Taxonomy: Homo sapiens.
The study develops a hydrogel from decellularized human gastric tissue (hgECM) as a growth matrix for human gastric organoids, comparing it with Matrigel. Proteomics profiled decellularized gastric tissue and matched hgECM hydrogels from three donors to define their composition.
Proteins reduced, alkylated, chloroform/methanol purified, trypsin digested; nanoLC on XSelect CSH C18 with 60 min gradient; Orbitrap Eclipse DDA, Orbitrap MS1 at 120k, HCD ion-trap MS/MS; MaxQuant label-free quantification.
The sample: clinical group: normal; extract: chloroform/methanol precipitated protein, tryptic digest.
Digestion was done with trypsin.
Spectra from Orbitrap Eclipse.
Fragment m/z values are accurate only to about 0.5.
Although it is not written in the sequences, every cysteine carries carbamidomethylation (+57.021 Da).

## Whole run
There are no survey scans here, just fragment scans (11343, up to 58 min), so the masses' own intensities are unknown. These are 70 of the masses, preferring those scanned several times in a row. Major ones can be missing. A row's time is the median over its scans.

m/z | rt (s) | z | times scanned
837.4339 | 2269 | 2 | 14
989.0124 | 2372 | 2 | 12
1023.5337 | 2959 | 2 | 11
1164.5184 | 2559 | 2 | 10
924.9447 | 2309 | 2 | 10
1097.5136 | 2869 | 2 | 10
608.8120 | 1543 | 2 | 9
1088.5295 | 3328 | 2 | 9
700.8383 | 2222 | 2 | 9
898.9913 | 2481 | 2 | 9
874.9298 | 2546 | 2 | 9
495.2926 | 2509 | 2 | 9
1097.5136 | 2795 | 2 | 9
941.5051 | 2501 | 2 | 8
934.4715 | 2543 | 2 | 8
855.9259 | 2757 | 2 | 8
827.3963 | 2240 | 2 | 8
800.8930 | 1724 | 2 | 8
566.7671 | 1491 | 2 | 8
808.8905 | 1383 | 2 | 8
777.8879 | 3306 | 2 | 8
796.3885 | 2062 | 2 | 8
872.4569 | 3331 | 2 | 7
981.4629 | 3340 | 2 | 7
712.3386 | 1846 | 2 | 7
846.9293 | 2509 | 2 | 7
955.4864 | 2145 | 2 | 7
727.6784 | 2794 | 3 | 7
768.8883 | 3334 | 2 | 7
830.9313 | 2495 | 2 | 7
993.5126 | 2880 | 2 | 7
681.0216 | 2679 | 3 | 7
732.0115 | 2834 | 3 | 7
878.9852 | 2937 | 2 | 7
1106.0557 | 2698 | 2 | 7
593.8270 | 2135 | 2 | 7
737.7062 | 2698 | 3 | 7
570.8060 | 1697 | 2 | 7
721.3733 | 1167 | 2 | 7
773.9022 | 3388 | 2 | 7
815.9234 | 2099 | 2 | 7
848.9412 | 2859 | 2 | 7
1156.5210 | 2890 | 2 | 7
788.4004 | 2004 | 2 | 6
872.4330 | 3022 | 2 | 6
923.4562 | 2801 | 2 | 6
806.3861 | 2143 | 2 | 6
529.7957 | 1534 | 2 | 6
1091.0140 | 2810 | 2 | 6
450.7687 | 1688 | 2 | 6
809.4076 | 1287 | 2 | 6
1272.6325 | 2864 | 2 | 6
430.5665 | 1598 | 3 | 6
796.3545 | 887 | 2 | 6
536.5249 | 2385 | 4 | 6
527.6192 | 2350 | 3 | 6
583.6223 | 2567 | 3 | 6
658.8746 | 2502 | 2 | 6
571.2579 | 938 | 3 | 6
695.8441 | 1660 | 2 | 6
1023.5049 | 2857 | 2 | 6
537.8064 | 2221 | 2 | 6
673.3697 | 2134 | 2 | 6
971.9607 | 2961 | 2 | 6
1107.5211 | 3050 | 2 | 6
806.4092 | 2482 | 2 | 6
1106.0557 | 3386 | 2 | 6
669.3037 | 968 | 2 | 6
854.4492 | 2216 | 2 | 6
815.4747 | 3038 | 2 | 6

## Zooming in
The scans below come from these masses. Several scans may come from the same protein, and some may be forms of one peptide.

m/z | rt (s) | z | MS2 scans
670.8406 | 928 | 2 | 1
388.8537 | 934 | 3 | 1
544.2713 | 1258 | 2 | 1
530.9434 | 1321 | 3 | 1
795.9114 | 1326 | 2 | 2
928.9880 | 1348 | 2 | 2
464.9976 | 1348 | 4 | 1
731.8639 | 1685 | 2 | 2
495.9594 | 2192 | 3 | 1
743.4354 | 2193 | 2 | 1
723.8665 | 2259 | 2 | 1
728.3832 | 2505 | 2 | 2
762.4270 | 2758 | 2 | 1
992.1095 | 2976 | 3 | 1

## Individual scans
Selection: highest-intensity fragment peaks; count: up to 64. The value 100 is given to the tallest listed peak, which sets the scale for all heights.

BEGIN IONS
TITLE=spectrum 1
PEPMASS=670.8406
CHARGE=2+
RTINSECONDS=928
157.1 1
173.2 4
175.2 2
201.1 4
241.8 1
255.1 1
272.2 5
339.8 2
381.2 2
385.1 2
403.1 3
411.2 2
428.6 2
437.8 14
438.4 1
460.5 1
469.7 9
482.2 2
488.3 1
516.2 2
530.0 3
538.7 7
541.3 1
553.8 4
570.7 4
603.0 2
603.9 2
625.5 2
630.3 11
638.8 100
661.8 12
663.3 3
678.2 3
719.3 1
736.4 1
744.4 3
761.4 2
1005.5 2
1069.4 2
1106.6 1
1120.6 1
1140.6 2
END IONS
Suggested sequence: AESDIM(ox)HLRPR
Match probability: 0.99
Assignments: [(173.2, "a2"), (175.2, "y1"), (201.1, "b2"), (272.2, "y2"), (403.1, "b4"), (469.7, "y7^2"), (570.7, "y9^2"), (661.8, "parent-18^2"), (663.3, "b6"), (678.2, "y5")]

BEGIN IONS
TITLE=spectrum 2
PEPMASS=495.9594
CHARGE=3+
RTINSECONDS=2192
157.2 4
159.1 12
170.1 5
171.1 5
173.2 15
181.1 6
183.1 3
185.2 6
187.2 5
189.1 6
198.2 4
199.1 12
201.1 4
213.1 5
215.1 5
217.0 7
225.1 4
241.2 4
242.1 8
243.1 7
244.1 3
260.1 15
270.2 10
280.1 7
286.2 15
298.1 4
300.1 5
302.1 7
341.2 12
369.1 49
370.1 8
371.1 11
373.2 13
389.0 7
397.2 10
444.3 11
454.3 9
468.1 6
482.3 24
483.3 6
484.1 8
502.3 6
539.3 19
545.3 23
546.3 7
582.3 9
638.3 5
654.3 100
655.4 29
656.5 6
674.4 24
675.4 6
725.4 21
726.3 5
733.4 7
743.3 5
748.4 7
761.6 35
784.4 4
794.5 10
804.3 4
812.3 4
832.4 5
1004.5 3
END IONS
Suggested sequence: RIVIGDASETALLK
Match probability: 0.99
Assignments: [(185.2, "b3^2"), (187.2, "y3^2"), (242.1, "a2 or y2-18"), (260.1, "y2"), (270.2, "b2"), (341.2, "a3"), (369.1, "b3"), (370.1, "b3 isotope"), (373.2, "y3"), (444.3, "y4"), (454.3, "a4"), (482.3, "b4"), (483.3, "b4 isotope"), (539.3, "b5"), (545.3, "y5"), (546.3, "y5 isotope"), (654.3, "b6"), (655.4, "b6 isotope"), (674.4, "y6"), (675.4, "y6 isotope"), (725.4, "b7"), (726.3, "b7 isotope"), (761.6, "y7"), (794.5, "b8-18"), (832.4, "y8"), (1004.5, "y10")]

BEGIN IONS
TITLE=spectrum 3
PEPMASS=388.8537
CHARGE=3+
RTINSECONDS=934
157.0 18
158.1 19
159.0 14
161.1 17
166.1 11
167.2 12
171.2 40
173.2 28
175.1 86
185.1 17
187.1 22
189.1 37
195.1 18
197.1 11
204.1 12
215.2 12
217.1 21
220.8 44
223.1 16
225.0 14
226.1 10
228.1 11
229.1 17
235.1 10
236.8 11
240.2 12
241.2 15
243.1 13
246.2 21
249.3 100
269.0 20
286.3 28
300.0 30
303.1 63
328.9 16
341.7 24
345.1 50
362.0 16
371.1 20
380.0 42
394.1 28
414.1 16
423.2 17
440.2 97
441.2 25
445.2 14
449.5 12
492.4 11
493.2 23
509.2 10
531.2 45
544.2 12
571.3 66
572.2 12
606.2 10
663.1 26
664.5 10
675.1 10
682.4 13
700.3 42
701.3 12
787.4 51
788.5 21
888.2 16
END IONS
Suggested sequence: YLTSEMHGAR
Match probability: 0.90
Assignments: [(158.1, "y1-17"), (175.1, "y1"), (220.8, "y4^2"), (246.2, "y2"), (249.3, "a2"), (286.3, "y5^2"), (303.1, "y3"), (394.1, "y7^2"), (440.2, "y4"), (441.2, "y4 isotope"), (445.2, "y8^2"), (571.3, "y5"), (572.2, "y5 isotope"), (700.3, "y6"), (701.3, "y6 isotope"), (787.4, "y7"), (788.5, "y7 isotope")]

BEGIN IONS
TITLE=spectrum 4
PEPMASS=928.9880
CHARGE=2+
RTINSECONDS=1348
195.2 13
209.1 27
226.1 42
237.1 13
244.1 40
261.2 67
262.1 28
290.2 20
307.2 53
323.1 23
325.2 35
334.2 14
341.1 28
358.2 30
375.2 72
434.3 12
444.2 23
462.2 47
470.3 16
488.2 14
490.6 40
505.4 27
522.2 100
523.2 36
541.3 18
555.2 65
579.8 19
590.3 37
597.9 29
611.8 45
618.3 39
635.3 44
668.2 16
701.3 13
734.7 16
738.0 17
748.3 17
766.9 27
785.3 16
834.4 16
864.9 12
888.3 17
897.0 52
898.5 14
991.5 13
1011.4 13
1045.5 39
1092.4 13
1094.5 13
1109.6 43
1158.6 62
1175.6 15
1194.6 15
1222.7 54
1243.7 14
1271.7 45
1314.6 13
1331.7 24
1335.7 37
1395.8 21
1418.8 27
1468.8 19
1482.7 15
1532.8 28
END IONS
Suggested sequence: KPVHGVM(ox)TNEIIFNNK
Match probability: 0.99
Assignments: [(209.1, "b2-17"), (226.1, "b2"), (244.1, "y2-17"), (261.2, "y2"), (307.2, "b3-18"), (325.2, "b3"), (375.2, "y3"), (434.3, "a4"), (444.2, "b4-18"), (462.2, "b4"), (522.2, "y4"), (523.2, "y4 isotope"), (555.2, "b10^2"), (590.3, "a6"), (618.3, "b6"), (635.3, "y5"), (748.3, "b7-17 or y6"), (766.9, "y13^2"), (864.9, "y15^2"), (991.5, "y8"), (1092.4, "y9 or b10-17"), (1109.6, "b10"), (1194.6, "a11"), (1222.7, "b11"), (1335.7, "b12"), (1395.8, "y12"), (1482.7, "b13"), (1532.8, "y13")]

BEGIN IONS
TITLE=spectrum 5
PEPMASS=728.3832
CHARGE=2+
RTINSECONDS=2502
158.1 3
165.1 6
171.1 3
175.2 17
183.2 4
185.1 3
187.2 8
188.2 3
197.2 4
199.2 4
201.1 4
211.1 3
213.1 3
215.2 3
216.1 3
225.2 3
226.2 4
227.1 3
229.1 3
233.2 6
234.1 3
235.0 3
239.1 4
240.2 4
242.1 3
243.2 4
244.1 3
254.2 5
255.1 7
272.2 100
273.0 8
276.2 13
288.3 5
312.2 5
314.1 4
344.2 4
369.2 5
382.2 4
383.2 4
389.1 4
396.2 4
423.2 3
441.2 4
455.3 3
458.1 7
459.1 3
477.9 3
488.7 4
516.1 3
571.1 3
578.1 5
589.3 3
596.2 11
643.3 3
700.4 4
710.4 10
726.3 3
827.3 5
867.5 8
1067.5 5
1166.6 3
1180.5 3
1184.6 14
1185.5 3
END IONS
Suggested sequence: FQLSIHTLEDPR
Match probability: 0.99
Assignments: [(158.1, "y1-17"), (175.2, "y1"), (254.2, "y2-18"), (255.1, "y2-17"), (272.2, "y2"), (276.2, "b2"), (369.2, "y3-18"), (389.1, "b3"), (516.1, "y4"), (589.3, "b5"), (867.5, "y7"), (1067.5, "y9"), (1166.6, "b10-18"), (1180.5, "y10"), (1184.6, "b10"), (1185.5, "b10 isotope")]

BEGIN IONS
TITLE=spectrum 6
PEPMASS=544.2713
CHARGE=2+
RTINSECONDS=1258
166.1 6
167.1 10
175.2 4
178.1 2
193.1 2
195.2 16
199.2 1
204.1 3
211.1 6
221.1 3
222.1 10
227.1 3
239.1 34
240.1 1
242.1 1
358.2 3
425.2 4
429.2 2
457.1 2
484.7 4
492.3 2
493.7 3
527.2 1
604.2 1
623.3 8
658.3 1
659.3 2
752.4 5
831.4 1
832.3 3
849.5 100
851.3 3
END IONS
Suggested sequence: THPEMVFAR
Match probability: 0.99
Assignments: [(175.2, "y1"), (211.1, "a2"), (221.1, "b2-18"), (222.1, "b2-17"), (239.1, "b2"), (425.2, "y7^2"), (493.7, "y8^2"), (623.3, "y5"), (752.4, "y6"), (832.3, "y7-17"), (849.5, "y7")]

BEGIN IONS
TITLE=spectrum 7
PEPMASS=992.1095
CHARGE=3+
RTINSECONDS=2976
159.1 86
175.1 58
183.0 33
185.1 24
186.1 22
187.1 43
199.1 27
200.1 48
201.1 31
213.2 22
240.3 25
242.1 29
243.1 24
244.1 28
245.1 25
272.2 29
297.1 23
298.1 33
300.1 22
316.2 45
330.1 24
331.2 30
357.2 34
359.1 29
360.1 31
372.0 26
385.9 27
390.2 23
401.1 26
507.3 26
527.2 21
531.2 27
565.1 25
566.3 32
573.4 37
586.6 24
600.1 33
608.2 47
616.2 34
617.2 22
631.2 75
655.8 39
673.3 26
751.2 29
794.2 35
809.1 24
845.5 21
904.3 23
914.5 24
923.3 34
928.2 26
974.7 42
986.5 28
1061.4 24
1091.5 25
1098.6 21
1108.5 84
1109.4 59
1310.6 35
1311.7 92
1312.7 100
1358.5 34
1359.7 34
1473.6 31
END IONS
Suggested sequence: AQWEDHHLQDLQDSYGQEWTFGQR
Match probability: 0.99
Assignments: [(159.1, "immonium W"), (175.1, "y1"), (183.0, "b2-17"), (200.1, "b2"), (360.1, "y3"), (385.9, "b3"), (507.3, "y4"), (573.4, "b9^2"), (608.2, "y5"), (631.2, "b10^2"), (751.2, "b12^2"), (794.2, "y6"), (809.1, "b13^2"), (904.3, "b7"), (923.3, "y7"), (1108.5, "y9"), (1109.4, "y9 isotope"), (1358.5, "y11"), (1473.6, "y12")]

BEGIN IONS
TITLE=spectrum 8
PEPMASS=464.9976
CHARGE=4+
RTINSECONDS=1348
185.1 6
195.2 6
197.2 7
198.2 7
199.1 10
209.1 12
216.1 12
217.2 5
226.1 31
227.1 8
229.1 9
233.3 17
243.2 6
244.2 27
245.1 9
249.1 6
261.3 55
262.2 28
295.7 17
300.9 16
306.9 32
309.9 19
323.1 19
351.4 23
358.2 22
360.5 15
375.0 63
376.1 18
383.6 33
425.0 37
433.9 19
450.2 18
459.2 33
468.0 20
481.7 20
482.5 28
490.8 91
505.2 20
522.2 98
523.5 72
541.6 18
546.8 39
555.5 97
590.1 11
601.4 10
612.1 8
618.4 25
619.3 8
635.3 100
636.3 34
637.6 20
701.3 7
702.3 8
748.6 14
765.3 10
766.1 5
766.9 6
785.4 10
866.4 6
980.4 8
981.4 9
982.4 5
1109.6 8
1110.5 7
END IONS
Same neutral mass as scan 4, at another charge and at about the same time. Recurring here: that scan's b6, b10, b10^2, y2, y3, y4, y5 and y13^2.
Suggested sequence: KPVHGVM(ox)TNEIIFNNK
Match probability: 0.99
Assignments: [(198.2, "a2"), (209.1, "b2-17"), (226.1, "b2"), (243.2, "y2-18"), (261.3, "y2"), (309.9, "b6^2"), (358.2, "y3-17"), (375.0, "y3"), (376.1, "y3 isotope"), (383.6, "b7^2"), (433.9, "b8^2"), (481.7, "b9-18^2"), (490.8, "b9^2"), (505.2, "y4-17"), (522.2, "y4"), (546.8, "y9^2"), (555.5, "b10^2"), (618.4, "b6"), (619.3, "b6 isotope"), (635.3, "y5"), (636.3, "y5 isotope"), (765.3, "b7"), (766.9, "y13^2"), (866.4, "b8"), (980.4, "b9"), (1109.6, "b10")]

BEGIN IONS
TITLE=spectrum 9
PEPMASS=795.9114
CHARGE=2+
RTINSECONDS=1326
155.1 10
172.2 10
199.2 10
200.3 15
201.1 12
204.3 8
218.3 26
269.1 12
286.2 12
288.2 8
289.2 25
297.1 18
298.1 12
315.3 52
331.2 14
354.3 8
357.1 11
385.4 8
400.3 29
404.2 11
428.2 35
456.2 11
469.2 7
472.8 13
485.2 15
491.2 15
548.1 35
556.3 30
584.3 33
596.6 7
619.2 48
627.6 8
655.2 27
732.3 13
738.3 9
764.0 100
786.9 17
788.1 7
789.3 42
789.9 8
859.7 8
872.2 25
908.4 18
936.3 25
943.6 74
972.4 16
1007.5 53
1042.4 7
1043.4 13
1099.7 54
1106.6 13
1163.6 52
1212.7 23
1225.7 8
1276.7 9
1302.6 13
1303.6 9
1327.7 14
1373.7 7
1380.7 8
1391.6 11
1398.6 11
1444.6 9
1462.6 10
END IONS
Suggested sequence: KADIGVAM(ox)GIAGSDAAK
Match probability: 0.99
Assignments: [(172.2, "a2"), (200.3, "b2"), (218.3, "y2"), (289.2, "y3"), (297.1, "b3-18"), (315.3, "b3"), (400.3, "a4"), (404.2, "y4"), (428.2, "b4"), (469.2, "y10^2"), (485.2, "b5"), (491.2, "y5"), (548.1, "y6"), (556.3, "a6"), (584.3, "b6"), (619.2, "y7"), (655.2, "b7"), (732.3, "y8"), (786.9, "parent-18^2"), (789.3, "y9"), (936.3, "y10"), (972.4, "b10"), (1007.5, "y11"), (1043.4, "b11"), (1106.6, "y12"), (1163.6, "y13"), (1276.7, "y14"), (1302.6, "b14"), (1303.6, "b14 isotope"), (1391.6, "y15"), (1444.6, "b16"), (1462.6, "y16")]

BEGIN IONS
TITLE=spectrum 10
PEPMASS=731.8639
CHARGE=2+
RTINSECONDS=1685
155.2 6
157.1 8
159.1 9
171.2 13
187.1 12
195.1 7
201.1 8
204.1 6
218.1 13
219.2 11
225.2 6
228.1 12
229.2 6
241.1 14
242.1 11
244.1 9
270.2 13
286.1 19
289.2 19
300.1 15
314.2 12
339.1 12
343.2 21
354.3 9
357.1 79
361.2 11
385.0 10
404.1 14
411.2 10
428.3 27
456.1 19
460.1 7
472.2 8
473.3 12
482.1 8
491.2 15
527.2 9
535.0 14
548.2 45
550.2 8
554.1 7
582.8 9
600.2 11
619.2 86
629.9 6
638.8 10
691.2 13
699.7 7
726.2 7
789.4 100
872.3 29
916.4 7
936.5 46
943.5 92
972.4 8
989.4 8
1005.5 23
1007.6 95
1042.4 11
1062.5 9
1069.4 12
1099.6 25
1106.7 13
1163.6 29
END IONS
Against scan 9, the neutral mass is about 128.10 Da lighter. Shared peaks include scan 9's y5, y6, y7, y9, y10, y11, y12 and y13. Shifted by that mass: that scan's b3 to 187.1 (b2 here), b4 to 300.1 (b3 here), b5 to 357.1 (b4 here), b6 to 456.1 (b5 here), b7 to 527.2 (b6 here).
Suggested sequence: ADIGVAM(ox)GIAGSDAAK
Match probability: 0.99
Assignments: [(159.1, "a2"), (187.1, "b2"), (201.1, "y2-17"), (218.1, "y2"), (289.2, "y3"), (300.1, "b3"), (339.1, "b4-18"), (357.1, "b4"), (404.1, "y4"), (428.3, "a5"), (456.1, "b5"), (473.3, "y5-18"), (491.2, "y5"), (527.2, "b6"), (548.2, "y6"), (554.1, "y12^2"), (619.2, "y7"), (629.9, "y14-18^2"), (638.8, "y14^2"), (789.4, "y9"), (936.5, "y10"), (972.4, "b11"), (989.4, "y11-18"), (1007.6, "y11"), (1106.7, "y12"), (1163.6, "y13")]

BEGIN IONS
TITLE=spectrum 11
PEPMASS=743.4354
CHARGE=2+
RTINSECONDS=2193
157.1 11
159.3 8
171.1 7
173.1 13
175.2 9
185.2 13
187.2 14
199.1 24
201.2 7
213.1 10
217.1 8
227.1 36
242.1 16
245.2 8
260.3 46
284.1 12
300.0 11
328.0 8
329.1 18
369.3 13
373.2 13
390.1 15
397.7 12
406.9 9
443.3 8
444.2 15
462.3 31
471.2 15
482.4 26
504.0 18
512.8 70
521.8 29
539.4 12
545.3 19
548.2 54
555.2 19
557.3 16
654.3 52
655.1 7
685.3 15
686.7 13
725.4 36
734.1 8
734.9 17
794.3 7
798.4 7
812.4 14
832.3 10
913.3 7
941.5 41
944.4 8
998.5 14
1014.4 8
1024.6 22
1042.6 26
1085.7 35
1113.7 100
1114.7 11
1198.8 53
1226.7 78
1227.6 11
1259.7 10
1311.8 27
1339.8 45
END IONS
The same neutral mass as scan 2, at another charge and at about the same time. Shared peaks include scan 2's b4, b5, b6, b7, y2, y3, y4 and y5.
Suggested sequence: RIVIGDASETALLK
Match probability: 0.99
Assignments: [(242.1, "y2-18 or a2"), (260.3, "y2"), (369.3, "b3"), (373.2, "y3"), (406.9, "b8^2"), (444.2, "y4"), (482.4, "b4"), (521.8, "b10^2"), (539.4, "b5"), (545.3, "y5"), (557.3, "b11^2"), (654.3, "b6"), (655.1, "b6 isotope"), (725.4, "b7"), (794.3, "b8-18"), (812.4, "b8"), (941.5, "b9"), (1014.4, "a10"), (1024.6, "b10-18"), (1042.6, "b10"), (1113.7, "b11"), (1114.7, "b11 isotope"), (1226.7, "b12"), (1227.6, "b12 isotope"), (1311.8, "y13-18 or a13"), (1339.8, "b13")]

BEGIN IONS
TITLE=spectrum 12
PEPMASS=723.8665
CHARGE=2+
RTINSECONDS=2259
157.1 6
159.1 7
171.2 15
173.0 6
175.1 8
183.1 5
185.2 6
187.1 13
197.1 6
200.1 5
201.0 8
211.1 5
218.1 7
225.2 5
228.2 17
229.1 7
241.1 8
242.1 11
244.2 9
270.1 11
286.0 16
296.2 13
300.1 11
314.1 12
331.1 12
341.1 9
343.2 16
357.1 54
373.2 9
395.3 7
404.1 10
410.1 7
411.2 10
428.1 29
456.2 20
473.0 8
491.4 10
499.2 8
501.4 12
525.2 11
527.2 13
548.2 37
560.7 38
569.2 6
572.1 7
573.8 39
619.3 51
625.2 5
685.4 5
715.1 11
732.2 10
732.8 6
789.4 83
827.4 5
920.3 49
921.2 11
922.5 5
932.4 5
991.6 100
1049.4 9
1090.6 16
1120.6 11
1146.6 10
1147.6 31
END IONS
Relative to scan 10, the neutral mass is about 15.99 Da lighter. Recurring here: that scan's b4, b5, b6, y2, y4, y6, y7 and y9. Shifted by that mass: that scan's y10 to 920.3, y11 to 991.6, y12 to 1090.6, y13 to 1147.6.
Suggested sequence: ADIGVAMGIAGSDAAK
Match probability: 0.99
Assignments: [(159.1, "a2"), (187.1, "b2"), (200.1, "y2-18"), (201.0, "y2-17"), (218.1, "y2"), (300.1, "b3"), (357.1, "b4"), (395.3, "y9^2"), (404.1, "y4"), (428.1, "a5"), (456.2, "b5"), (499.2, "a6"), (527.2, "b6"), (548.2, "y6"), (619.3, "y7"), (715.1, "parent-18^2"), (732.2, "y8"), (789.4, "y9"), (920.3, "y10"), (921.2, "y10 isotope"), (991.6, "y11"), (1090.6, "y12"), (1147.6, "y13")]

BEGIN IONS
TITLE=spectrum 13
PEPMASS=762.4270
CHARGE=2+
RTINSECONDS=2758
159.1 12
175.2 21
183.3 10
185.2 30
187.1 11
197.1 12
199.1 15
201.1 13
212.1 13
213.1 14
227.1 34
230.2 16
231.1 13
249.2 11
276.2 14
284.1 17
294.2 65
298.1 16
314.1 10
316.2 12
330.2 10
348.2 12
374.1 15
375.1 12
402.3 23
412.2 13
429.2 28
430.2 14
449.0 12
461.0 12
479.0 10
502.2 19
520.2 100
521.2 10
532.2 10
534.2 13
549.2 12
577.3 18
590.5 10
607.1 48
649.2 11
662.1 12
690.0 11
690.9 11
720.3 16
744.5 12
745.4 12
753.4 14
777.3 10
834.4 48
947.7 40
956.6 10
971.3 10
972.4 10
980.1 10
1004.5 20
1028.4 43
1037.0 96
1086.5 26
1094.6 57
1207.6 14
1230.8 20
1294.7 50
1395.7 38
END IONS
Suggested sequence: KTSIFINLSPEFK
Match probability: 0.99
Assignments: [(212.1, "b2-18"), (213.1, "b2-17"), (230.2, "b2"), (276.2, "y2-18"), (294.2, "y2"), (402.3, "a4"), (412.2, "b4-18"), (520.2, "y4"), (521.2, "y4 isotope"), (577.3, "b5"), (607.1, "y5"), (720.3, "y6"), (753.4, "parent-18^2"), (834.4, "y7"), (947.7, "y8"), (1004.5, "b9"), (1094.6, "y9"), (1207.6, "y10"), (1230.8, "b11"), (1294.7, "y11"), (1395.7, "y12")]

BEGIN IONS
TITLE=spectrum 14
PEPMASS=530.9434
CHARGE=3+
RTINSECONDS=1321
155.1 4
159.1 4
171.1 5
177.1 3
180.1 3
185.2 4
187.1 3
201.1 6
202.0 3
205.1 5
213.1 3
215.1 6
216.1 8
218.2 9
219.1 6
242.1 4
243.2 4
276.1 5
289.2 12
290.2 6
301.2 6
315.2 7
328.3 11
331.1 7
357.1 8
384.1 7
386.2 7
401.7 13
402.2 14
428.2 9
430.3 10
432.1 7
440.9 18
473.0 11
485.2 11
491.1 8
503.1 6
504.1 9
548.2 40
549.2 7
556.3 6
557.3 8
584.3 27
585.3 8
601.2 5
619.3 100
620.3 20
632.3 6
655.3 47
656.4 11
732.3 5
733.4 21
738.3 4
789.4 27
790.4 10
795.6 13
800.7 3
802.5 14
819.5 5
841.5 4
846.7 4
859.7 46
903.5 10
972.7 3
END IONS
Same neutral mass as scan 9, at another charge and at about the same time. Recurring here: that scan's b7, b10, y2, y3, y5, y6, y7 and y9.
Suggested sequence: KADIGVAM(ox)GIAGSDAAK
Match probability: 0.99
Assignments: [(201.1, "y2-17"), (218.2, "y2"), (289.2, "y3"), (315.2, "b3"), (328.3, "b7^2"), (401.7, "b8^2"), (428.2, "b4"), (430.3, "b9^2"), (485.2, "b5"), (491.1, "y5"), (504.1, "y11^2"), (548.2, "y6"), (549.2, "y6 isotope"), (584.3, "b6"), (585.3, "b6 isotope"), (619.3, "y7"), (620.3, "y7 isotope"), (655.3, "b7"), (656.4, "b7 isotope"), (789.4, "y9"), (790.4, "y9 isotope"), (802.5, "b8"), (859.7, "b9"), (972.7, "b10")]

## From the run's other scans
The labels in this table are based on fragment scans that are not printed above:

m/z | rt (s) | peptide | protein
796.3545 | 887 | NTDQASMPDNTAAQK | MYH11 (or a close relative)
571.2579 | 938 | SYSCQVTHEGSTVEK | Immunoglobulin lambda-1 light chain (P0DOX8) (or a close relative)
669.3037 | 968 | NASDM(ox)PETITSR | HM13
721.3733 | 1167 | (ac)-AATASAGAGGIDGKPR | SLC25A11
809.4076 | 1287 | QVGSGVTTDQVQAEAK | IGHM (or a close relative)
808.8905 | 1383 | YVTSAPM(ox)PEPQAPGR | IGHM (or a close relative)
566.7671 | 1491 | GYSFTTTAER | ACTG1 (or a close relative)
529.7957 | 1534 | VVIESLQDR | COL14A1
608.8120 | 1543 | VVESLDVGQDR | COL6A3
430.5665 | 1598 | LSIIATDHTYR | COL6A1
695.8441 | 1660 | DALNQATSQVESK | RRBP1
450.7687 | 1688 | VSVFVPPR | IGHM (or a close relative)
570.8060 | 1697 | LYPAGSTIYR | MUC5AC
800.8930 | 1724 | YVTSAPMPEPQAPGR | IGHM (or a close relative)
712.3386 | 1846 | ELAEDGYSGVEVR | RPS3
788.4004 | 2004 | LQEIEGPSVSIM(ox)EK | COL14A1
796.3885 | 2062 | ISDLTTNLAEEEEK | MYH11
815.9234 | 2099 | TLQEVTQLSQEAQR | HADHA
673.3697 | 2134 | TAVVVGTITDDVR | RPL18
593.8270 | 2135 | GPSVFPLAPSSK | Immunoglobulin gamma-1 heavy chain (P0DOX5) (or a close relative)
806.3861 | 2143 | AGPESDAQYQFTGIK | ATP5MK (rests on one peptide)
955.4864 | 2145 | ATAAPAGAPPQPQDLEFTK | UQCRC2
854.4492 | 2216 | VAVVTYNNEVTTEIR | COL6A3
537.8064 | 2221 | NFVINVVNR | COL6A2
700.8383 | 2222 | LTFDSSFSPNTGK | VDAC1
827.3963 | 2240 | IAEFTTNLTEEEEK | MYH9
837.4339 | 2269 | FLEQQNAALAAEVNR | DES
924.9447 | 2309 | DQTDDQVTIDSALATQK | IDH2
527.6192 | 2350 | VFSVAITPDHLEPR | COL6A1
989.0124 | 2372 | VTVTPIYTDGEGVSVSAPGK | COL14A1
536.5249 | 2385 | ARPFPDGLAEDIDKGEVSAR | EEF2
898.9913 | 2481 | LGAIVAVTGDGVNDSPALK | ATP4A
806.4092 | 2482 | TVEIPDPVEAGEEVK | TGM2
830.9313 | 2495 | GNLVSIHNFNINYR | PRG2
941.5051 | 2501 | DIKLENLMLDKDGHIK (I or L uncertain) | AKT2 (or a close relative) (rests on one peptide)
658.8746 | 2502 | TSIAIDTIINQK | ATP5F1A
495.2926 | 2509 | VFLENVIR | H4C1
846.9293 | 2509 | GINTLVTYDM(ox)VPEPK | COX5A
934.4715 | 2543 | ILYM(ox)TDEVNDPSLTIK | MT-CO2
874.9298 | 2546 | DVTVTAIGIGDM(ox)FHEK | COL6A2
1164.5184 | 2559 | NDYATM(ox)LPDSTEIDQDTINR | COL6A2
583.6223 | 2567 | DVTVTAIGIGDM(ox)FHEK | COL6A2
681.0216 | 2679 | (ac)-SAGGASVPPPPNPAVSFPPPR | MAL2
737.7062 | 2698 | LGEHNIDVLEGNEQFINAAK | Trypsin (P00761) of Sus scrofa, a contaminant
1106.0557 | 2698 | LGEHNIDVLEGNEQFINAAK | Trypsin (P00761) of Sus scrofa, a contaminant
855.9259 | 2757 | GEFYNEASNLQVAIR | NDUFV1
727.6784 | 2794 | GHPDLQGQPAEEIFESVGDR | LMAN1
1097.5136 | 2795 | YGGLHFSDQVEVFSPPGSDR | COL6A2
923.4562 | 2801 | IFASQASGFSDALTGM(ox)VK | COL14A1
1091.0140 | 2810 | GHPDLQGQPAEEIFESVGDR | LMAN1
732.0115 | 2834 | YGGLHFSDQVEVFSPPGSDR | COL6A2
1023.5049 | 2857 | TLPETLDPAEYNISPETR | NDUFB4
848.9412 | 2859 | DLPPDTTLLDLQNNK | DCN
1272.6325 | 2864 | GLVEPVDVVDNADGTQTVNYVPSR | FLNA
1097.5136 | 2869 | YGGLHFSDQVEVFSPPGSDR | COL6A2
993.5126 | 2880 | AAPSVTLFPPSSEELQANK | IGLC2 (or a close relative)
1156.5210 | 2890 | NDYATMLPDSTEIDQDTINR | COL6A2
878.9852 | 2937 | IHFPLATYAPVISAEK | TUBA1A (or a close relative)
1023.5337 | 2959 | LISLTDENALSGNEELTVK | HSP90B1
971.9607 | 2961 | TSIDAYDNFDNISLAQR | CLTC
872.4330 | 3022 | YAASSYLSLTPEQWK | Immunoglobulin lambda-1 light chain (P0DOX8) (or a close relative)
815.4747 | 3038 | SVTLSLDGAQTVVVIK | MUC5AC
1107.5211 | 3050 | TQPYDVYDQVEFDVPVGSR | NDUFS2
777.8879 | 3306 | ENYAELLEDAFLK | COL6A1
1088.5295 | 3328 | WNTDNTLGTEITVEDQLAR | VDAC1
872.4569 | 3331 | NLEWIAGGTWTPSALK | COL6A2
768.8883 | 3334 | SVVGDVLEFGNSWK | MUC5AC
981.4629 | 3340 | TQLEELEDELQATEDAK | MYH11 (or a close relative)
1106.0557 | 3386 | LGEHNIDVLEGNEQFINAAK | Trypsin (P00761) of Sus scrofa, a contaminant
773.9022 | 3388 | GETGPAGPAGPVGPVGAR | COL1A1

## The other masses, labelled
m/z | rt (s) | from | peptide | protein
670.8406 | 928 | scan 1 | AESDIM(ox)HLRPR | ATP4A
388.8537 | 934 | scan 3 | YLTSEMHGAR | -
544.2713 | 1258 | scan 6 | THPEMVFAR | ATP4A
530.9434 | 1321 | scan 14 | KADIGVAM(ox)GIAGSDAAK | ATP4A
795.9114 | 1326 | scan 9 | KADIGVAM(ox)GIAGSDAAK | ATP4A
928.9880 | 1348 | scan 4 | KPVHGVM(ox)TNEIIFNNK | MUC5AC
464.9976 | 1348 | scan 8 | KPVHGVM(ox)TNEIIFNNK | MUC5AC
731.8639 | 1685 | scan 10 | ADIGVAM(ox)GIAGSDAAK | ATP4A
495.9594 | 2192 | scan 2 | RIVIGDASETALLK | ATP4A
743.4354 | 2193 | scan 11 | RIVIGDASETALLK | ATP4A
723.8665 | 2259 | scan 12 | ADIGVAMGIAGSDAAK | ATP4A
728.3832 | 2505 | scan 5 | FQLSIHTLEDPR | ATP4A
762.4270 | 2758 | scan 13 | KTSIFINLSPEFK | MUC5AC
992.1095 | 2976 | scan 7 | AQWEDHHLQDLQDSYGQEWTFGQR | ATP4A

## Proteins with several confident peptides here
- Scans 1, 2, 5, 6, 7, 9, 10, 11, 12 and 14: 7 peptides of Potassium-transporting ATPase alpha chain 1 (ATP4A, P20648). These scans cover residues 456-469, 499-510, 695-703, 738-754, 838-848 and 899-922 of its 1035 residues.
- Scans 4, 8 and 13: 2 peptides of Mucin-5AC (MUC5AC, P98088). These scans cover residues 1017-1029 and 4993-5008 of its 5654 residues.